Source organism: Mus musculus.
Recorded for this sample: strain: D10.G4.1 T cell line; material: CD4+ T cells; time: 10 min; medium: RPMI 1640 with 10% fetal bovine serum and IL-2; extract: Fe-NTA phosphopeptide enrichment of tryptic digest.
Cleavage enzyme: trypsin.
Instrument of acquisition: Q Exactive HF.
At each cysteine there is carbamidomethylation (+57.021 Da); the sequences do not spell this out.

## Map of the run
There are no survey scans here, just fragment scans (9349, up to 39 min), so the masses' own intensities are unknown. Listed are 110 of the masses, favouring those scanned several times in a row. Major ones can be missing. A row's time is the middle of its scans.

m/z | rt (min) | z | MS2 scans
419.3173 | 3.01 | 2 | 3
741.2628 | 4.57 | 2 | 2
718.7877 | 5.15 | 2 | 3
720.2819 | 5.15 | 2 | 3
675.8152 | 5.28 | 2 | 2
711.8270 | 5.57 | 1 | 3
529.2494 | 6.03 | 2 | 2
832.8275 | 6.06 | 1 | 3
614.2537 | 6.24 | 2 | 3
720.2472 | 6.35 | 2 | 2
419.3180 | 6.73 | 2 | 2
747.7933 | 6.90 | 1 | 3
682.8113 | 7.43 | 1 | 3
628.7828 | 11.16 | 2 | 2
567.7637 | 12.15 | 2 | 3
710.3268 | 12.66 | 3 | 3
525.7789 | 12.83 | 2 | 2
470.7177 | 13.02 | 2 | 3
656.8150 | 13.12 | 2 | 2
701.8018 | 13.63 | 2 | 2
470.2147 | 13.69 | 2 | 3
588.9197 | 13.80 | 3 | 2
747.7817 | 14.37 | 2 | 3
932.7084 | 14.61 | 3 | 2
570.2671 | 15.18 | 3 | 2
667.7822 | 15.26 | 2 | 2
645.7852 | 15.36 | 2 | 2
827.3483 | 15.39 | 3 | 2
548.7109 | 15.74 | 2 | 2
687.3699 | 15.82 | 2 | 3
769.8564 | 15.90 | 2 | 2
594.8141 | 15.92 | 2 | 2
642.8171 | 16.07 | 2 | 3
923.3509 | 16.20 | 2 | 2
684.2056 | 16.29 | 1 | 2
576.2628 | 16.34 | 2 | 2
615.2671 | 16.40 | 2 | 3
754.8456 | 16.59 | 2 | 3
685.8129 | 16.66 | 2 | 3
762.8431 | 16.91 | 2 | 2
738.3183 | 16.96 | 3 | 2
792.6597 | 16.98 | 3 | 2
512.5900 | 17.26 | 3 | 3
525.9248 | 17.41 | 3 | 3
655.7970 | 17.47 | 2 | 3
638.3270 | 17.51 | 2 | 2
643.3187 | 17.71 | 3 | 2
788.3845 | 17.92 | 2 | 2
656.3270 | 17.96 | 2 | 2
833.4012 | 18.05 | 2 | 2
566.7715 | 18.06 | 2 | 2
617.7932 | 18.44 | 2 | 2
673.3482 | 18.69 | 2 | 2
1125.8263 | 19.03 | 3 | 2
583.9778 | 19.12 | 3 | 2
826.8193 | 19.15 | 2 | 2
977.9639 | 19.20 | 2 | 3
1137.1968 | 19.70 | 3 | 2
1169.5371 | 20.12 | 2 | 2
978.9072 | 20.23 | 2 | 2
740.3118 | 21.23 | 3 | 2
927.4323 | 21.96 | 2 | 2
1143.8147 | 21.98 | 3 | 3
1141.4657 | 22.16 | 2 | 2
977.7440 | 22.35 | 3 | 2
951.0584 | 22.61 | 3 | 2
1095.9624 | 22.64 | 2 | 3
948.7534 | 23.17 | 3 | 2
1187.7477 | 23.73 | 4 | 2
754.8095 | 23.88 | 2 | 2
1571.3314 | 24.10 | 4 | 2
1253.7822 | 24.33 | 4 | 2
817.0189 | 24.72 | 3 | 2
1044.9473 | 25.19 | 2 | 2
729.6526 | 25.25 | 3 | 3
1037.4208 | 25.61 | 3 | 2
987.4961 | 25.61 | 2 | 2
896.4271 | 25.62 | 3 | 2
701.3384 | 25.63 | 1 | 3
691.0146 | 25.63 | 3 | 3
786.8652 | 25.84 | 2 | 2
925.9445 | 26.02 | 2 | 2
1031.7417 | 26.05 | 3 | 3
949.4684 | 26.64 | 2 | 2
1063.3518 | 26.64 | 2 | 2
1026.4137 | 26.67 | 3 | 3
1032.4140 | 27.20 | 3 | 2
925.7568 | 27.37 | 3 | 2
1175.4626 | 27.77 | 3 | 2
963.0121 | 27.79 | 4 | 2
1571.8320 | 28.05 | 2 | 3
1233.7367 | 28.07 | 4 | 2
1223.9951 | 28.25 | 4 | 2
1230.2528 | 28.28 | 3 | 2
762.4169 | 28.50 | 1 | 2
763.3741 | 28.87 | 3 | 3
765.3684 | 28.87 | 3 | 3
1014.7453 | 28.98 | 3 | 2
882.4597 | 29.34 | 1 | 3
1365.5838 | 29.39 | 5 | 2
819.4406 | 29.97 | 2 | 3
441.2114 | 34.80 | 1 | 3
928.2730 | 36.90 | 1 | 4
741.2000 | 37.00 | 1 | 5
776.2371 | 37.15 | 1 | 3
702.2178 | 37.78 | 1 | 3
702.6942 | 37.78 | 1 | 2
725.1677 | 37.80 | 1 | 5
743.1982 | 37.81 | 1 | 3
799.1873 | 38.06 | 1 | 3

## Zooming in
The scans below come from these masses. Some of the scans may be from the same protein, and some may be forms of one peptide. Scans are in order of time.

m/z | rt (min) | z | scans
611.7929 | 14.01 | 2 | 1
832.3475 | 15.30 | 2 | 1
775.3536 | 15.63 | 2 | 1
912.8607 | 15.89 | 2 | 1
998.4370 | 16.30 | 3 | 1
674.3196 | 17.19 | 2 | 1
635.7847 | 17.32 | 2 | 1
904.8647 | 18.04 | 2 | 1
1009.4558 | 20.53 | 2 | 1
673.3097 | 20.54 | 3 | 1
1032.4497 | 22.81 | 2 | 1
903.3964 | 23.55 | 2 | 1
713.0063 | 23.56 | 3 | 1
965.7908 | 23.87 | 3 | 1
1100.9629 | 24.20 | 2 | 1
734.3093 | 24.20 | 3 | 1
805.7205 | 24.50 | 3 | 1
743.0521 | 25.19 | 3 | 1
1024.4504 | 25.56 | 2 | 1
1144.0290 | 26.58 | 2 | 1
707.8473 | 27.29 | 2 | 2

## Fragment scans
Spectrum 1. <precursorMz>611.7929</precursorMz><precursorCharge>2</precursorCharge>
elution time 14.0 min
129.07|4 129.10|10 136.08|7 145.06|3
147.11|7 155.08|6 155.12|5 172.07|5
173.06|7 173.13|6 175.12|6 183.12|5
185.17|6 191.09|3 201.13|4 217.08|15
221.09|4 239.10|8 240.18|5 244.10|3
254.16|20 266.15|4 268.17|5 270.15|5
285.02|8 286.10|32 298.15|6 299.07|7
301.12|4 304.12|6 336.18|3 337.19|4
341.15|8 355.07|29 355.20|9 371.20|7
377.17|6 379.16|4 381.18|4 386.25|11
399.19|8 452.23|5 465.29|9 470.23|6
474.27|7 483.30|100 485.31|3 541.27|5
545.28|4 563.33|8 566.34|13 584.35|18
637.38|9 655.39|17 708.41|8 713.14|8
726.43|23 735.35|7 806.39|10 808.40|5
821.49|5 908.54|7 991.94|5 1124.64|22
Matched peaks: 147.11 is y1; 386.25 is y4; 483.30 is y5; 735.35 is y7; 806.39 is y8; 217.08 is b2; 304.12 is b3; 129.10 is y1-H2O; 201.13 is y2-NH3; 566.34 is y6-H3PO4; 637.38 is y7-H3PO4; 708.41 is y8-H3PO4; 821.49 is y9-H3PO4; 908.54 is y10-H3PO4; 286.10 is b3-H2O; 399.19 is b4-H2O; 470.23 is b5-H2O; 541.27 is b6-H2O; 266.15 is int. PPA; 337.19 is int. PPAA
ID: TDSLAAT[+79.9663]PPAAK (medium); else TDS[+79.9663]LAATPPAAK (very low)
From: Insulin receptor substrate 2 (Irs2, P81122)

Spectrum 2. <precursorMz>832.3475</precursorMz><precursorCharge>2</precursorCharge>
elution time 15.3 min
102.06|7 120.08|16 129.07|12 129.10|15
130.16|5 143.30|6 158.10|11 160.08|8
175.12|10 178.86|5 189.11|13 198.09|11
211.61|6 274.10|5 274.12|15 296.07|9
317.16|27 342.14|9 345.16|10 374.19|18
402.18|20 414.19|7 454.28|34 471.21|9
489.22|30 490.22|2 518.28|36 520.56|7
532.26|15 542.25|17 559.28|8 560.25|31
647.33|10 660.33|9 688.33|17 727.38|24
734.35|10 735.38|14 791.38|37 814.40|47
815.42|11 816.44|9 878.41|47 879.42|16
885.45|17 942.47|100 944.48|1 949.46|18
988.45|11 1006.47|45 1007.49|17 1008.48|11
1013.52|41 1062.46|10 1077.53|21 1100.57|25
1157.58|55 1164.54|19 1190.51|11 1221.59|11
Matched peaks: 175.12 is y1; 518.28 is y4; 647.33 is y5; 734.35 is y6; 791.38 is y7; 878.41 is y8; 949.46 is y9; 1006.47 is y10; 1077.53 is y11; 1164.54 is y12; 1221.59 is y13; 129.07 is b2; 296.07 is b3; 158.10 is y1-NH3; 454.28 is y4-CH4SO; 727.38 is y7-CH4SO; 885.45 is y9-CH4SO; 942.47 is y10-CH4SO; 988.45 is y10-H2O; 198.09 is b3-H3PO4; 345.16 is b4-H3PO4; 402.18 is b5-H3PO4; 489.22 is b6-H3PO4; 560.25 is b7-H3PO4; 102.06 is E immonium; 120.08 is F immonium
ID: GAS[+79.9663]FGSAGASGSEPVM[+15.9949]R (high)
From: Stonin-2 (Ston2, Q8BZ60)

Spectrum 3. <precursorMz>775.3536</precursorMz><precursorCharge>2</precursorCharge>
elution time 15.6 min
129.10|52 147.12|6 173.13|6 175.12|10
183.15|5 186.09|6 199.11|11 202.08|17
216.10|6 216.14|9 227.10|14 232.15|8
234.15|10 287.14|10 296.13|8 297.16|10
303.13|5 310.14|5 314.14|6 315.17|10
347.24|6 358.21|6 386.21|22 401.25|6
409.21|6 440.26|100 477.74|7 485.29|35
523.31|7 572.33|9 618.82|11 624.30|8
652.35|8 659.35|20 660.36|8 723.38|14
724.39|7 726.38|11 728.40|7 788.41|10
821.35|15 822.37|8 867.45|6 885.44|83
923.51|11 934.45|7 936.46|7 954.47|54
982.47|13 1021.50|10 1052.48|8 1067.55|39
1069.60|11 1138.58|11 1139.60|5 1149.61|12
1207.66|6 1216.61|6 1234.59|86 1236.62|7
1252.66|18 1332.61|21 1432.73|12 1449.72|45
Matched peaks: 175.12 is y1; 440.26 is y4; 821.35 is y7; 934.45 is y8; 624.30 is y11 2+; 202.08 is b2; 303.13 is b3; 523.31 is y5-H3PO4; 652.35 is y6-H3PO4; 723.38 is y7-H3PO4; 923.51 is y9-H3PO4; 1149.61 is y11-H3PO4
ID: SNTPESIAET[+79.9663]PPAR (high)
From: Insulin receptor substrate 2 (Irs2, P81122)

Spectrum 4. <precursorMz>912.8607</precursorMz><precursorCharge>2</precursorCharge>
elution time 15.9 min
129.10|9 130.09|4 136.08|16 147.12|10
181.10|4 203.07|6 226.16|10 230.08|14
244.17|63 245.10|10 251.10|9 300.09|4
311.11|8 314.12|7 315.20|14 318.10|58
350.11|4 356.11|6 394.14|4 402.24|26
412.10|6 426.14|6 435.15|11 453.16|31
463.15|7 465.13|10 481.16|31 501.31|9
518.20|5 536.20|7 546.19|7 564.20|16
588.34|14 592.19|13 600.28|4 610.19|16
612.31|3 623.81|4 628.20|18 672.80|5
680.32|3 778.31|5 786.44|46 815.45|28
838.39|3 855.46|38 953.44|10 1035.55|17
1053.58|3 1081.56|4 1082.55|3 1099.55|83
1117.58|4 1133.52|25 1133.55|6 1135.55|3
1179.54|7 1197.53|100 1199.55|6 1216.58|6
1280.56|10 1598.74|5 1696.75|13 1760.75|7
Matched peaks: 147.12 is y1; 244.17 is y2; 315.20 is y3; 402.24 is y4; 501.31 is y5; 588.34 is y6; 786.44 is y8; 953.44 is y9; 1197.53 is y11; 203.07 is b2; 318.10 is b3; 481.16 is b4; 628.20 is b5; 129.10 is y1-H2O; 130.09 is y1-NH3; 226.16 is y2-H2O; 855.46 is y9-H3PO4; 1099.55 is y11-H3PO4; 1280.56 is y12-CH4SO; 463.15 is b4-H2O; 564.20 is b5-CH4SO; 610.19 is b5-H2O; 453.16 is a4; 245.10 is int. M[+15.9949]P; 311.11 is int. YM[+15.9949]; 412.10 is int. PM[+15.9949]S[+79.9663]; 426.14 is int. DYM[+15.9949]; 136.08 is Y immonium
ID: SDDYM[+15.9949]PM[+15.9949]S[+79.9663]PTSVSAPK (high)
From: Insulin receptor substrate 2 (Irs2, P81122)

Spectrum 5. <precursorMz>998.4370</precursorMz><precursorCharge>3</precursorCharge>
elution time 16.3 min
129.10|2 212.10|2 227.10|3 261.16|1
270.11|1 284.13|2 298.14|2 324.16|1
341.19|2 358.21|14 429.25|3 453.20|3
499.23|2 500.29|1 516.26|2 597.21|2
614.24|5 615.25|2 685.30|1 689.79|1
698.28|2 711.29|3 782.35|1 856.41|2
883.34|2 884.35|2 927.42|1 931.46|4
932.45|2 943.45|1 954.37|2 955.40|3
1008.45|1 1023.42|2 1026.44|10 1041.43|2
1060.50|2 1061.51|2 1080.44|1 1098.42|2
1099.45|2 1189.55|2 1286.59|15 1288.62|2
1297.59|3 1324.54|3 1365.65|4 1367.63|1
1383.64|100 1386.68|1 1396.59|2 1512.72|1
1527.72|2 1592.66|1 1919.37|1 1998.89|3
Matched peaks: 261.16 is y2; 358.21 is y3; 429.25 is y4; 500.29 is y5; 931.46 is y10; 1060.50 is y11; 1189.55 is y12; 1286.59 is y13; 1383.64 is y14; 1527.72 is y16; 614.24 is b5; 711.29 is b6; 883.34 is b8; 954.37 is b9; 1041.43 is b10; 1098.42 is b11; 1324.54 is b13; 698.28 is b14 2+; 129.10 is y1-H2O; 341.19 is y3-NH3; 1365.65 is y14-H2O; 516.26 is b5-H3PO4; 597.21 is b5-NH3; 856.41 is b9-H3PO4; 943.45 is b10-H3PO4; 1080.44 is b11-H2O; 1297.59 is b14-H3PO4; 1592.66 is b17-H2O; 1023.42 is b21-NH3 2+; 212.10 is int. NP; 227.10 is int. PE; 270.11 is int. PGD; 284.13 is int. GPE; 298.14 is int. PEA; 453.20 is int. PPEE
ID: KGS[+79.9663]FNPGDASGPEAAGSPPEEGGTSEAAPNK (high)
From: Rho GTPase-activating protein 45 (Arhgap45, Q3TBD2)

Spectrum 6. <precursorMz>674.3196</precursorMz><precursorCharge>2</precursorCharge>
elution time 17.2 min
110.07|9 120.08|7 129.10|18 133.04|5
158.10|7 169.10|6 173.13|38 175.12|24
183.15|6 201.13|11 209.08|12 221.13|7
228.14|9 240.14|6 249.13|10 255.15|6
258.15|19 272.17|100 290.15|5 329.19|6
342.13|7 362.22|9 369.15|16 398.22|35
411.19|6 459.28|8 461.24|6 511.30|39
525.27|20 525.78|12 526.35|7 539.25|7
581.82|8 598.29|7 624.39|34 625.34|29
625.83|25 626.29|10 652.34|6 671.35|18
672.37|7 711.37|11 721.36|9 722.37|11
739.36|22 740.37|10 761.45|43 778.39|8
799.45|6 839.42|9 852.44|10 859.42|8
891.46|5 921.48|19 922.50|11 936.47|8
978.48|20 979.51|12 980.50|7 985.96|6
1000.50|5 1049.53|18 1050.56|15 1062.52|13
Matched peaks: 175.12 is y1; 272.17 is y2; 859.42 is y7; 201.13 is b2; 258.15 is b3; 739.36 is b7; 852.44 is b8; 158.10 is y1-NH3; 255.15 is y2-NH3; 398.22 is y4-H3PO4; 511.30 is y5-H3PO4; 624.39 is y6-H3PO4; 761.45 is y7-H3PO4; 921.48 is y8-H3PO4; 461.24 is y8-H3PO4 2+; 1049.53 is y10-H3PO4; 525.27 is y10-H3PO4 2+; 240.14 is b3-H2O; 721.36 is b7-H2O; 891.46 is b9-H2O; 978.48 is b10-H3PO4; 173.13 is a2; 110.07 is H immonium; 133.04 is C(cam) immonium
ID: SLGACHLLGS[+79.9663]PR (high)
From: Nuclear factor of activated T-cells, cytoplasmic 1 (Nfatc1, O88942)

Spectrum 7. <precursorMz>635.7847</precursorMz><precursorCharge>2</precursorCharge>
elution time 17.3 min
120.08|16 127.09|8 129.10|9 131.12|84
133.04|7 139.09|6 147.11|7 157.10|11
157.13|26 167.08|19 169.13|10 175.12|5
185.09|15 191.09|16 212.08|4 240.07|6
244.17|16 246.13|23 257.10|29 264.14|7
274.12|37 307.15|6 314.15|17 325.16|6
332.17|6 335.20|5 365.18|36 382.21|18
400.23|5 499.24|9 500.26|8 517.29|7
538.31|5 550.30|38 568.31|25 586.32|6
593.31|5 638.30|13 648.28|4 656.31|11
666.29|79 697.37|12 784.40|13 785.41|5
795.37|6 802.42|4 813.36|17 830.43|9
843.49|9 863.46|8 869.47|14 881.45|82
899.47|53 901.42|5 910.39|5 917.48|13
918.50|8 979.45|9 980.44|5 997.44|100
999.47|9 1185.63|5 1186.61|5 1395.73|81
Matched peaks: 147.11 is y1; 244.17 is y2; 666.29 is y6; 813.36 is y7; 997.44 is y9; 274.12 is b2; 129.10 is y1-H2O; 568.31 is y6-H3PO4; 648.28 is y6-H2O; 802.42 is y8-H3PO4; 899.47 is y9-H3PO4; 246.13 is a2; 120.08 is F immonium; 133.04 is C(cam) immonium
ID: LCPSFPASS[+79.9663]PK (medium); else LCPSFPAS[+79.9663]SPK (very low)
From: Insulin receptor substrate 2 (Irs2, P81122)

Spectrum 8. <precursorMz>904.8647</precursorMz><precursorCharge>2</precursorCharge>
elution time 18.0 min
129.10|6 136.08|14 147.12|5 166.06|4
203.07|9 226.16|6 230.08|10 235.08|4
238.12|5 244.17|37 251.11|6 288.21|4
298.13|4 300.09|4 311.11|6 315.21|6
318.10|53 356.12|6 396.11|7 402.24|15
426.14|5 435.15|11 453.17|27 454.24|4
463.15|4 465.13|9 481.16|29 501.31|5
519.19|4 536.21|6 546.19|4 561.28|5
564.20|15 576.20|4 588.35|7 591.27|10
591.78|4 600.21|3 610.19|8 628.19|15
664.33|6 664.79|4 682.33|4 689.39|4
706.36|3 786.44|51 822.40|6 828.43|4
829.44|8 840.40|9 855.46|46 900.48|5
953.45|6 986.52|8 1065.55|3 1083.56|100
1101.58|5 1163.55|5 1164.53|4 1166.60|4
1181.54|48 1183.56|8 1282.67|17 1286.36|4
Against scan 4, this peptide measures about 15.99 Da lighter. The peaks in common include scan 4's b5, y1, y2, y3, y4, y5, y8 and y9. Shifted by that mass: that scan's y11 to 1181.54.
Matched peaks: 147.12 is y1; 244.17 is y2; 315.21 is y3; 402.24 is y4; 501.31 is y5; 689.39 is y7; 786.44 is y8; 953.45 is y9; 1181.54 is y11; 591.27 is y11 2+; 664.79 is y12 2+; 203.07 is b2; 318.10 is b3; 481.16 is b4; 628.19 is b5; 129.10 is y1-H2O; 855.46 is y9-H3PO4; 986.52 is y10-H3PO4; 1083.56 is y11-H3PO4; 300.09 is b3-H2O; 463.15 is b4-H2O; 564.20 is b5-CH4SO; 610.19 is b5-H2O; 453.17 is a4; 136.08 is Y immonium
ID: SDDYM[+15.9949]PMS[+79.9663]PTSVSAPK (high)
From: Insulin receptor substrate 2 (Irs2, P81122)

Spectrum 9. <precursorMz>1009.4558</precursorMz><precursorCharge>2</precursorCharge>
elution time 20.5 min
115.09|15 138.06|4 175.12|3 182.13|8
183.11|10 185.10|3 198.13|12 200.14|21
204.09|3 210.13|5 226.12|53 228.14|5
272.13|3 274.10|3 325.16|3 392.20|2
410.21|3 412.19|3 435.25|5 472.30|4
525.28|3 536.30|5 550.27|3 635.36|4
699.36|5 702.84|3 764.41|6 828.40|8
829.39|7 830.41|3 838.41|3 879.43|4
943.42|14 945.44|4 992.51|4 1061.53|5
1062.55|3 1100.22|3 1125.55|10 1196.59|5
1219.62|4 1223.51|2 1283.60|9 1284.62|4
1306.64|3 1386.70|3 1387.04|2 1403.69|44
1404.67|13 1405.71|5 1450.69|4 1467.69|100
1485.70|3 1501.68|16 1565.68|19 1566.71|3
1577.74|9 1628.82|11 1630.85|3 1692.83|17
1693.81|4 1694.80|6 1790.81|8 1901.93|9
Matched peaks: 175.12 is y1; 435.25 is y3; 536.30 is y4; 699.36 is y5; 828.40 is y6; 943.42 is y7; 1223.51 is y9; 1565.68 is y13; 1790.81 is y15; 945.44 is y16 2+; 228.14 is b2; 472.30 is y4-CH4SO; 635.36 is y5-CH4SO; 764.41 is y6-CH4SO; 879.43 is y7-CH4SO; 992.51 is y8-CH4SO; 1125.55 is y9-H3PO4; 1196.59 is y10-H3PO4; 1283.60 is y11-H3PO4; 1467.69 is y13-H3PO4; 1501.68 is y13-CH4SO; 1692.83 is y15-H3PO4; 210.13 is b2-H2O; 1485.70 is b14-H3PO4; 200.14 is a2; 272.13 is int. PSS; 410.21 is int. PQPS
ID: QVPQPSSAS[+79.9663]LDEYTLM[+15.9949]R (high)
From: Insulin receptor substrate 2 (Irs2, P81122)

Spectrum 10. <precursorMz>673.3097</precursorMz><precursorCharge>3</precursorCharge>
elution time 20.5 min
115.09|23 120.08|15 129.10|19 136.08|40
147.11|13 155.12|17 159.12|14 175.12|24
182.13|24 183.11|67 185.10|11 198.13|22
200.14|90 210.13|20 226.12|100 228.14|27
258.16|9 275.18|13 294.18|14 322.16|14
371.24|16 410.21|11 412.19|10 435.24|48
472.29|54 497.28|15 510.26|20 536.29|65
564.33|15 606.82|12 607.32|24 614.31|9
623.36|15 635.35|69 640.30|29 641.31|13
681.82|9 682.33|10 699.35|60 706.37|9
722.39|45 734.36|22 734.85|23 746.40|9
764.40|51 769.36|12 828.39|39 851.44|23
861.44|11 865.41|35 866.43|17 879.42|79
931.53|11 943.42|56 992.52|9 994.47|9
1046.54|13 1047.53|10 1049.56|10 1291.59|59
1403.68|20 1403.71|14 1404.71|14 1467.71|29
Matched peaks: 175.12 is y1; 322.16 is y2; 435.24 is y3; 536.29 is y4; 699.35 is y5; 828.39 is y6; 943.42 is y7; 228.14 is b2; 371.24 is y3-CH4SO; 472.29 is y4-CH4SO; 635.35 is y5-CH4SO; 682.33 is y5-NH3; 764.40 is y6-CH4SO; 879.42 is y7-CH4SO; 992.52 is y8-CH4SO; 1467.71 is y13-H3PO4; 734.36 is y13-H3PO4 2+; 210.13 is b2-H2O; 200.14 is a2; 136.08 is Y immonium
ID: QVPQPS[+79.9663]SASLDEYTLM[+15.9949]R (very low); else QVPQPSSAS[+79.9663]LDEYTLM[+15.9949]R (very low); else QVPQPSS[+79.9663]ASLDEYTLM[+15.9949]R (very low)
From: Insulin receptor substrate 2 (Irs2, P81122)

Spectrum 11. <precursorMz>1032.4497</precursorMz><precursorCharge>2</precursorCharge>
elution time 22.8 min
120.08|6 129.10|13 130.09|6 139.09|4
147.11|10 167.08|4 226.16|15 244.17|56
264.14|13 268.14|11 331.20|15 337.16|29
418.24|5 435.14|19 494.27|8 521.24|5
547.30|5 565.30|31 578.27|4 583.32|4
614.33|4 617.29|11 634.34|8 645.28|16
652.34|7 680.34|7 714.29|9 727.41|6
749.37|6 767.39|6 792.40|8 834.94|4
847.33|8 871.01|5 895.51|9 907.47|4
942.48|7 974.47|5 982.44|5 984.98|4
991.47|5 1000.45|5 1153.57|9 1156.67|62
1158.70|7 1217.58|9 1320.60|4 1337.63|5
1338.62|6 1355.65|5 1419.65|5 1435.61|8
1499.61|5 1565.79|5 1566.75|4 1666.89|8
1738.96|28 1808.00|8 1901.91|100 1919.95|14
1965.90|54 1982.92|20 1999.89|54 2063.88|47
Matched peaks: 147.11 is y1; 244.17 is y2; 331.20 is y3; 418.24 is y4; 565.30 is y5; 268.14 is b2; 435.14 is b3; 645.28 is b5; 1499.61 is b12; 129.10 is y1-H2O; 130.09 is y1-NH3; 226.16 is y2-H2O; 1153.57 is y10-CH4SO; 337.16 is b3-H3PO4; 547.30 is b5-H3PO4; 634.34 is b6-H3PO4; 617.29 is a5; 1000.45 is prec-CH4SO 2+; 120.08 is F immonium
ID: [-17.0265]-QRS[+79.9663]PLSDYM[+15.9949]NLDFSSPK (high)
From: Insulin receptor substrate 2 (Irs2, P81122)

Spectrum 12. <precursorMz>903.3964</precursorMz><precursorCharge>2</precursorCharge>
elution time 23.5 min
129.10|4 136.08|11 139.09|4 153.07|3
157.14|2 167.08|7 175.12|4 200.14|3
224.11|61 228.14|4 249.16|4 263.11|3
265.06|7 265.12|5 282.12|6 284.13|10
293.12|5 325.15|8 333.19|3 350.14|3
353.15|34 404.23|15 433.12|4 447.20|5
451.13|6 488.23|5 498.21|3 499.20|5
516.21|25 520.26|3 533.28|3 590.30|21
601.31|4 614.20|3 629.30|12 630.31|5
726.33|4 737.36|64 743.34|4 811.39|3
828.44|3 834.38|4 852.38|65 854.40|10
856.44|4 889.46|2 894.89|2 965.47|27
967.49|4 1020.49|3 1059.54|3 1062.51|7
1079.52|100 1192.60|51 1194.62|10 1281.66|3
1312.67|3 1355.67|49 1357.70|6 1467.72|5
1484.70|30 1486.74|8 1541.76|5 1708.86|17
Matched peaks: 175.12 is y1; 333.19 is y3; 404.23 is y4; 533.28 is y5; 590.30 is y6; 737.36 is y7; 852.38 is y8; 965.47 is y9; 1079.52 is y10; 1192.60 is y11; 1355.67 is y12; 1484.70 is y13; 1541.76 is y14; 265.06 is b2; 451.13 is b4; 614.20 is b5; 834.38 is y8-H2O; 1062.51 is y10-NH3; 811.39 is y15-NH3 2+; 167.08 is b2-H3PO4; 224.11 is b3-H3PO4; 353.15 is b4-H3PO4; 433.12 is b4-H2O; 516.21 is b5-H3PO4; 629.30 is b6-H3PO4; 743.34 is b7-H3PO4; 856.44 is b8-H3PO4; 854.40 is prec-H3PO4 2+; 894.89 is prec-NH3 2+; 284.13 is int. PGE; 350.14 is int. GEY; 136.08 is Y immonium
ID: S[+79.9663]PGEYINIDFGEAGTR (high)
From: Insulin receptor substrate 2 (Irs2, P81122)

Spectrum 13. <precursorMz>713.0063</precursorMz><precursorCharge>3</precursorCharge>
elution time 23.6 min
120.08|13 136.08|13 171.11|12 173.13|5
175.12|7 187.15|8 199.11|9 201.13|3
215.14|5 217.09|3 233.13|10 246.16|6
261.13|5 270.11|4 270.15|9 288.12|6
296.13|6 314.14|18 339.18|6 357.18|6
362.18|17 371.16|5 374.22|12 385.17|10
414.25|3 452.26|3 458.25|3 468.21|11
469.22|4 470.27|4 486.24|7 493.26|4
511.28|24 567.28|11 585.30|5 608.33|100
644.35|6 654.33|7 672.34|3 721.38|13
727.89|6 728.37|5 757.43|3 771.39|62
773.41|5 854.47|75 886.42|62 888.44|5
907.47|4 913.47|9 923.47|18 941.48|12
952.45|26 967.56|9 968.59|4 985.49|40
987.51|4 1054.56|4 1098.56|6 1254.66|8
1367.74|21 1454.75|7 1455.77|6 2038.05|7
Matched peaks: 175.12 is y1; 246.16 is y2; 374.22 is y3; 511.28 is y4; 608.33 is y5; 771.39 is y6; 886.42 is y7; 985.49 is y8; 1098.56 is y9; 199.11 is b2; 385.17 is b4; 1454.75 is y13-H3PO4; 296.13 is b3-H2O; 468.21 is b5-H2O; 567.28 is b6-H2O; 1054.56 is b11-H3PO4; 171.11 is a2; 288.12 is int. TDA; 136.08 is Y immonium
ID: PTDATVSLS[+79.9663]SLVDYPHQAR (low); else PTDATVS[+79.9663]LSSLVDYPHQAR (very low); else PTDATVSLSS[+79.9663]LVDYPHQAR (very low); else PTDAT[+79.9663]VSLSSLVDYPHQAR (very low)
From: Rho GTPase-activating protein 45 (Arhgap45, Q3TBD2)

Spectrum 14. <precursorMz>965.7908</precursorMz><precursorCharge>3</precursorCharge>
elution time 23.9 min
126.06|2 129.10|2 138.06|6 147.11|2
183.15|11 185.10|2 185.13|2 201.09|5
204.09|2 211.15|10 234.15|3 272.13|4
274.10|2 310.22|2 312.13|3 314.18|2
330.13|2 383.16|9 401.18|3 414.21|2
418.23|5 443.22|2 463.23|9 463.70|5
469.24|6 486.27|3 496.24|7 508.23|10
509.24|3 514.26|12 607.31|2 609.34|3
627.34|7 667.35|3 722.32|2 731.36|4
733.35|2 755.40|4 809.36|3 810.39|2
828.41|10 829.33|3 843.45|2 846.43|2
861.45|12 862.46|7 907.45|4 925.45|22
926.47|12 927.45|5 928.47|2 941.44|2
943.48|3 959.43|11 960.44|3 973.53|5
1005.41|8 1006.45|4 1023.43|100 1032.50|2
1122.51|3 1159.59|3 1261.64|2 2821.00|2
Matched peaks: 147.11 is y1; 234.15 is y2; 418.23 is y4; 829.33 is y7; 463.70 is y8 2+; 1023.43 is y9; 1122.51 is y10; 925.45 is y17 2+; 201.09 is b2; 330.13 is b3; 401.18 is b4; 514.26 is b5; 627.34 is b6; 755.40 is b7; 1159.59 is b11; 129.10 is y1-H2O; 731.36 is y7-H3PO4; 828.41 is y8-H3PO4; 1005.41 is y9-H2O; 463.23 is y9-H3PO4 2+; 312.13 is b3-H2O; 383.16 is b4-H2O; 496.24 is b5-H2O; 609.34 is b6-H2O; 183.15 is int. PI-CO; 185.10 is int. SP; 185.13 is int. AL; 211.15 is int. PI; 310.22 is int. PIV
ID: EAEALLQSM[+15.9949]GLTTDSPIVPPPM[+15.9949]S[+79.9663]PSSK (fairly high)
From: Cytoplasmic dynein 1 intermediate chain 2 (Dync1i2, O88487)

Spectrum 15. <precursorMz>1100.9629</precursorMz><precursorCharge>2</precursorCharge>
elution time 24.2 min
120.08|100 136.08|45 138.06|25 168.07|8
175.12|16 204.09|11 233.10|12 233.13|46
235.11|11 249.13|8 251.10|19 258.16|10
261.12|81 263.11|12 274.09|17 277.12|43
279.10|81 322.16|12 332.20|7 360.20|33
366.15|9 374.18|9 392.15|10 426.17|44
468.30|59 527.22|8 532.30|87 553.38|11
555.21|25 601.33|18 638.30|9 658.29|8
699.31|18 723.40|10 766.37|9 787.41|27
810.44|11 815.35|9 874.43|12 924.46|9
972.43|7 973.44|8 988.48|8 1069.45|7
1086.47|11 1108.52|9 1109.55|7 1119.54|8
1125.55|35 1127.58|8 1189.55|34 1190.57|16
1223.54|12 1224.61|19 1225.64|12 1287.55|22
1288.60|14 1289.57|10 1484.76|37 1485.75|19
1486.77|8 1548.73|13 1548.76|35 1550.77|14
Matched peaks: 175.12 is y1; 532.30 is y4; 279.10 is b2; 426.17 is b3; 555.21 is b4; 258.16 is y2-CH4SO; 468.30 is y4-CH4SO; 874.43 is y7-H3PO4; 988.48 is y8-H3PO4; 1189.55 is y10-H3PO4; 1548.73 is y13-H3PO4; 815.35 is y13-NH3 2+; 251.10 is a2; 360.20 is int. PYV; 120.08 is F immonium; 136.08 is Y immonium
ID: YDFEPYVSNNSWS[+79.9663]PIM[+15.9949]R (high)
From: Rho GTPase-activating protein 45 (Arhgap45, Q3TBD2)

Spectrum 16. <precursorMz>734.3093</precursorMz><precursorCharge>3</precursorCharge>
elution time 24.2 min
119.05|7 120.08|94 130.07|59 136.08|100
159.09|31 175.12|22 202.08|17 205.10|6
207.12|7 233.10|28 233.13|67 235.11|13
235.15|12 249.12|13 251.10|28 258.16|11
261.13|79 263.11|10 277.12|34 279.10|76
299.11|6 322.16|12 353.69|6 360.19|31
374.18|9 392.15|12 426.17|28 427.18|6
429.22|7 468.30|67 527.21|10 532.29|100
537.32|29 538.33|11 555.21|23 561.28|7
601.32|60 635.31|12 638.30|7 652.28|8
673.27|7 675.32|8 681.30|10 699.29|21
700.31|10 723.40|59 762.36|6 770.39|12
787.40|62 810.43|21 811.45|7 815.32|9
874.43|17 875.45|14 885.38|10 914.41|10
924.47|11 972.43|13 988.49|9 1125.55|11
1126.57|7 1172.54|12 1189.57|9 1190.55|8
The same neutral mass as scan 15, at another charge and at about the same time. The peaks in common include scan 15's b2, b3, b4, y1 and y4.
Matched peaks: 175.12 is y1; 322.16 is y2; 532.29 is y4; 699.29 is y5; 885.38 is y6; 279.10 is b2; 426.17 is b3; 555.21 is b4; 815.32 is b6; 914.41 is b7; 258.16 is y2-CH4SO; 468.30 is y4-CH4SO; 601.32 is y5-H3PO4; 787.40 is y6-H3PO4; 874.43 is y7-H3PO4; 251.10 is a2; 527.21 is a4; 202.08 is int. SN; 233.13 is int. PY-CO; 249.12 is int. FE-CO; 261.13 is int. PY; 277.12 is int. FE; 360.19 is int. PYV; 392.15 is int. DFE; 120.08 is F immonium; 136.08 is Y immonium; 159.09 is W immonium
ID: YDFEPYVSNNSWS[+79.9663]PIM[+15.9949]R (high)
From: Rho GTPase-activating protein 45 (Arhgap45, Q3TBD2)

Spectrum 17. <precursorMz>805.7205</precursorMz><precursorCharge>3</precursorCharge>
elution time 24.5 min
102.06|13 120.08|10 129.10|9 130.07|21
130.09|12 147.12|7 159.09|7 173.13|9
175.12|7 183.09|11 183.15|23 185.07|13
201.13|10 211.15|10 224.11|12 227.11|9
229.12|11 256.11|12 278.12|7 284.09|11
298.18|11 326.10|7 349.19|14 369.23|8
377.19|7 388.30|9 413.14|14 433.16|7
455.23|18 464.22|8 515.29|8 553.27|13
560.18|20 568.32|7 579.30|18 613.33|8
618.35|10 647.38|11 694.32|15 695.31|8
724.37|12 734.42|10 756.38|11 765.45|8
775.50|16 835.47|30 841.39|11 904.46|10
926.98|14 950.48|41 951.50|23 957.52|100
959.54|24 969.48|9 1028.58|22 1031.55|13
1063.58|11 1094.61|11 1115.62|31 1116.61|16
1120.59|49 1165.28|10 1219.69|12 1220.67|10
Matched peaks: 147.12 is y1; 388.30 is y3; 647.38 is y6; 734.42 is y7; 835.47 is y8; 1063.58 is y10; 1120.59 is y11; 1031.55 is y20 2+; 129.10 is y1-H2O; 130.09 is y1-NH3; 256.11 is b2-H3PO4; 969.48 is b9-H3PO4; 326.10 is a2; 298.18 is int. PIS; 433.16 is int. SDTE; 613.33 is int. PISISD; 102.06 is E immonium; 159.09 is W immonium
ID: S[+79.9663]WPISISDTEVGLDTSSGDLKK (medium)
From: Rho GTPase-activating protein 45 (Arhgap45, Q3TBD2), if the peptide is right

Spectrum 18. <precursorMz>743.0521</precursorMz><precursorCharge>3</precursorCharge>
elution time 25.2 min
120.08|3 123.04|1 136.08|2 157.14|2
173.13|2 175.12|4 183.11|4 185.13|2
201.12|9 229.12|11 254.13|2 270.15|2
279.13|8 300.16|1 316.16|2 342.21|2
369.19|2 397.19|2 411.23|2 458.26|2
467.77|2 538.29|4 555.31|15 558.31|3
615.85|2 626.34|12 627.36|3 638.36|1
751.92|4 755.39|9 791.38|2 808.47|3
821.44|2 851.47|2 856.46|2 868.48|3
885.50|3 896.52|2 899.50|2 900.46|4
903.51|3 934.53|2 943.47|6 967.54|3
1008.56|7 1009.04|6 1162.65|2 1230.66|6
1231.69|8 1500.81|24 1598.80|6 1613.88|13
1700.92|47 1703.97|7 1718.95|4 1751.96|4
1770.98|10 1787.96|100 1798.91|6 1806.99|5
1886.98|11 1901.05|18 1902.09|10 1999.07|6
Matched peaks: 175.12 is y1; 458.26 is y3; 555.31 is y4; 626.34 is y5; 755.39 is y6; 868.48 is y7; 967.54 is y8; 1598.80 is y13; 1798.91 is y15; 943.47 is y16 2+; 229.12 is b2; 899.50 is b8; 369.19 is y6-H2O 2+; 1230.66 is y11-H3PO4; 615.85 is y11-H3PO4 2+; 1500.81 is y13-H3PO4; 1613.88 is y14-H3PO4; 1700.92 is y15-H3PO4; 1787.96 is y16-H3PO4; 1901.05 is y17-H3PO4; 411.23 is b4-H2O; 201.12 is a2
ID: LDISSLNRPPS[+79.9663]VIEAPPWR (high)
From: Stonin-2 (Ston2, Q8BZ60)

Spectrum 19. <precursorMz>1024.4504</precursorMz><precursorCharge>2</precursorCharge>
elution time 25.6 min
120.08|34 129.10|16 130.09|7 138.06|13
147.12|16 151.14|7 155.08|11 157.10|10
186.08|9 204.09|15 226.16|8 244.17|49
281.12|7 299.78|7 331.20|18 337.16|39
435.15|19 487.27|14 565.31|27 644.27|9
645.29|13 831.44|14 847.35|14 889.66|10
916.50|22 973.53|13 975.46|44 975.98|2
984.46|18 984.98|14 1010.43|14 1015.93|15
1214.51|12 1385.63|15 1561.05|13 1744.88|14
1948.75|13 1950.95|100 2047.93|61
Relative to scan 11, the neutral mass is about 16.00 Da lighter. Recurring here: that scan's y1, y2 and y3.
Matched peaks: 147.12 is y1; 244.17 is y2; 331.20 is y3; 847.35 is b7; 130.09 is y1-NH3; 337.16 is b3-H3PO4; 1385.63 is b12-H3PO4; 975.46 is prec-H3PO4 2+; 1015.93 is prec-NH3 2+; 120.08 is F immonium
ID: [-17.0265]-QRS[+79.9663]PLSDYMNLDFSSPK (fairly high)
From: Insulin receptor substrate 2 (Irs2, P81122)

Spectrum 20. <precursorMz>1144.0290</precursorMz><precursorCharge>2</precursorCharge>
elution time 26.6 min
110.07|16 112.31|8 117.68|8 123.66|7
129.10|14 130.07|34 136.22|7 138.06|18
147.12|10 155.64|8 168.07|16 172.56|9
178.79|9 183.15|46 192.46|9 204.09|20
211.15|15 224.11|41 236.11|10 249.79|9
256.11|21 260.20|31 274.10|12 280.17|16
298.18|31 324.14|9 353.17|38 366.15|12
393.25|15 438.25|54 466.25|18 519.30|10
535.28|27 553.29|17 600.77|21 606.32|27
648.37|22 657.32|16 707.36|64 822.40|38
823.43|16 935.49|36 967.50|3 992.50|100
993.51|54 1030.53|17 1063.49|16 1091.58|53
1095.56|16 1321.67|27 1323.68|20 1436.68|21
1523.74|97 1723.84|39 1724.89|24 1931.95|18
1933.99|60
Matched peaks: 147.12 is y1; 260.20 is y2; 519.30 is y5; 606.32 is y6; 707.36 is y7; 822.40 is y8; 935.49 is y9; 992.50 is y10; 1091.58 is y11; 1321.67 is y13; 1436.68 is y14; 1523.74 is y15; 1723.84 is y17; 1933.99 is y19; 967.50 is y19 2+; 129.10 is y1-H2O; 256.11 is b2-H3PO4; 353.17 is b3-H3PO4; 466.25 is b4-H3PO4; 553.29 is b5-H3PO4; 183.15 is int. PI-CO; 211.15 is int. PI; 280.17 is int. PIS-H2O; 298.18 is int. PIS
ID: S[+79.9663]WPISISDTEVGLDTSSGDLK (high)
From: Rho GTPase-activating protein 45 (Arhgap45, Q3TBD2)

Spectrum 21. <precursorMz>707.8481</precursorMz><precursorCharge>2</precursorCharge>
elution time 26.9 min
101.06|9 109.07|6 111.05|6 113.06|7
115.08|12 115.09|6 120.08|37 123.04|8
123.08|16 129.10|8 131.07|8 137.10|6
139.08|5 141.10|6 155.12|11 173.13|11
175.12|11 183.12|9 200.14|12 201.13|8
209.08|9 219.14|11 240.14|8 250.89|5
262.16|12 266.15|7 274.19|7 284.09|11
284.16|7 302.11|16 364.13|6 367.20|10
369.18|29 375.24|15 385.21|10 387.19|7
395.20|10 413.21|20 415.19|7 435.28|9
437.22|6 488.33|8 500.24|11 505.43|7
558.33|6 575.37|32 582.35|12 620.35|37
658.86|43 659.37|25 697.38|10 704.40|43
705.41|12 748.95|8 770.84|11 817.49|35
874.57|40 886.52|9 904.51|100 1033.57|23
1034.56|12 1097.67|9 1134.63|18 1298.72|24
Matched peaks: 175.12 is y1; 262.16 is y2; 375.24 is y3; 488.33 is y4; 575.37 is y5; 704.40 is y6; 817.49 is y7; 1033.57 is y9; 1134.63 is y10; 558.33 is y5-NH3; 886.52 is y8-H2O; 183.12 is b2-H3PO4; 284.16 is b3-H3PO4; 364.13 is b3-H2O; 413.21 is b4-H3PO4; 500.24 is b5-H3PO4; 658.86 is prec-H3PO4 2+
ID: S[+79.9663]LTESLESILSR (fairly high); else SLT[+79.9663]ESLESILSR (very low)
From: TBC1 domain family member 1 (Tbc1d1, Q60949)

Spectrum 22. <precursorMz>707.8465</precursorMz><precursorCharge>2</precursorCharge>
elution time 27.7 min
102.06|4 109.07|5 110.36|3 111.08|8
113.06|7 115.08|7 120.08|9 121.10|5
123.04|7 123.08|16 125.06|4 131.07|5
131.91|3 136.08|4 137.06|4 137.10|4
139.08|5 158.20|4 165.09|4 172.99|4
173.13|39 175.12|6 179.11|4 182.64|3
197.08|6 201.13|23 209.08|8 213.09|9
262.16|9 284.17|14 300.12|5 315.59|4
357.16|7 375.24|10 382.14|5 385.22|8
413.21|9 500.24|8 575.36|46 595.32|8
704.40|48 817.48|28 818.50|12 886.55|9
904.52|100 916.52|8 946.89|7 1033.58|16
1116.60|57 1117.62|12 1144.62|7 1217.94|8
The same precursor as scan 21. A modification may sit on another residue here, which would move the fragments between the two sites. The peaks in common include scan 21's y1, y2, y3, y5, y6 and y7.
Matched peaks: 175.12 is y1; 262.16 is y2; 375.24 is y3; 575.36 is y5; 704.40 is y6; 817.48 is y7; 904.52 is y8; 201.13 is b2; 382.14 is b3; 1116.60 is y10-H3PO4; 284.17 is b3-H3PO4; 413.21 is b4-H3PO4; 500.24 is b5-H3PO4; 173.13 is a2; 102.06 is E immonium
ID: SLT[+79.9663]ESLESILSR (high)
From: TBC1 domain family member 1 (Tbc1d1, Q60949)

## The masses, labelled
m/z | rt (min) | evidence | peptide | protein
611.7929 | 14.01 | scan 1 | TDSLAAT[+79.9663]PPAAK (site uncertain) | Irs2
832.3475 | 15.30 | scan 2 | GAS[+79.9663]FGSAGASGSEPVM[+15.9949]R | Ston2
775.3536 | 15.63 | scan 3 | SNTPESIAET[+79.9663]PPAR | Irs2
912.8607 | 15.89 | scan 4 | SDDYM[+15.9949]PM[+15.9949]S[+79.9663]PTSVSAPK | Irs2
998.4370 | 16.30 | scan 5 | KGS[+79.9663]FNPGDASGPEAAGSPPEEGGTSEAAPNK | Arhgap45
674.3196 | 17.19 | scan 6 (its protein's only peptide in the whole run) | SLGACHLLGS[+79.9663]PR | Nfatc1 (rests on one peptide)
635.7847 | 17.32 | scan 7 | LCPSFPASS[+79.9663]PK (site uncertain) | Irs2
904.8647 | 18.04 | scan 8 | SDDYM[+15.9949]PMS[+79.9663]PTSVSAPK | Irs2
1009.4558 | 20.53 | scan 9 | QVPQPSSAS[+79.9663]LDEYTLM[+15.9949]R | Irs2
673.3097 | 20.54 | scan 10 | QVPQPS[+79.9663]SASLDEYTLM[+15.9949]R (site uncertain) | Irs2
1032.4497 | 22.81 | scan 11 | [-17.0265]-QRS[+79.9663]PLSDYM[+15.9949]NLDFSSPK | Irs2
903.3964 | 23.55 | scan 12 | S[+79.9663]PGEYINIDFGEAGTR | Irs2
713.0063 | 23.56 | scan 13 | PTDATVSLS[+79.9663]SLVDYPHQAR (site uncertain) | Arhgap45
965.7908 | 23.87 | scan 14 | EAEALLQSM[+15.9949]GLTTDSPIVPPPM[+15.9949]S[+79.9663]PSSK | Dync1i2
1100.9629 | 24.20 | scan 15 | YDFEPYVSNNSWS[+79.9663]PIM[+15.9949]R | Arhgap45
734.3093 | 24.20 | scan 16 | YDFEPYVSNNSWS[+79.9663]PIM[+15.9949]R | Arhgap45
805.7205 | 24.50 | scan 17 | S[+79.9663]WPISISDTEVGLDTSSGDLKK (uncertain) | Arhgap45, if the peptide is right
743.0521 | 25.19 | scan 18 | LDISSLNRPPS[+79.9663]VIEAPPWR | Ston2
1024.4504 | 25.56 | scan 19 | [-17.0265]-QRS[+79.9663]PLSDYMNLDFSSPK | Irs2
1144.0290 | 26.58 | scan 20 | S[+79.9663]WPISISDTEVGLDTSSGDLK | Arhgap45
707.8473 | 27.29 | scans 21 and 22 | SLT[+79.9663]ESLESILSR | Tbc1d1

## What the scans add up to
- Scans 1, 3, 4, 7, 8, 9, 10, 11, 12 and 19: 7 peptides of Insulin receptor substrate 2 (Irs2, P81122). These scans cover residues 341-352, 515-528, 582-598, 608-618, 668-683, 907-922 and 963-979 of its 1321 residues.
- Scans 2 and 18: 2 peptides of Stonin-2 (Ston2, Q8BZ60). These scans cover residues 289-307 and 757-773 of its 895 residues.
- Scans 5, 13, 15, 16 and 20: 4 peptides of Rho GTPase-activating protein 45 (Arhgap45, Q3TBD2). These scans cover residues 556-572, 575-605, 618-638 and 940-958 of its 1116 residues. Scan 17 may belong here too.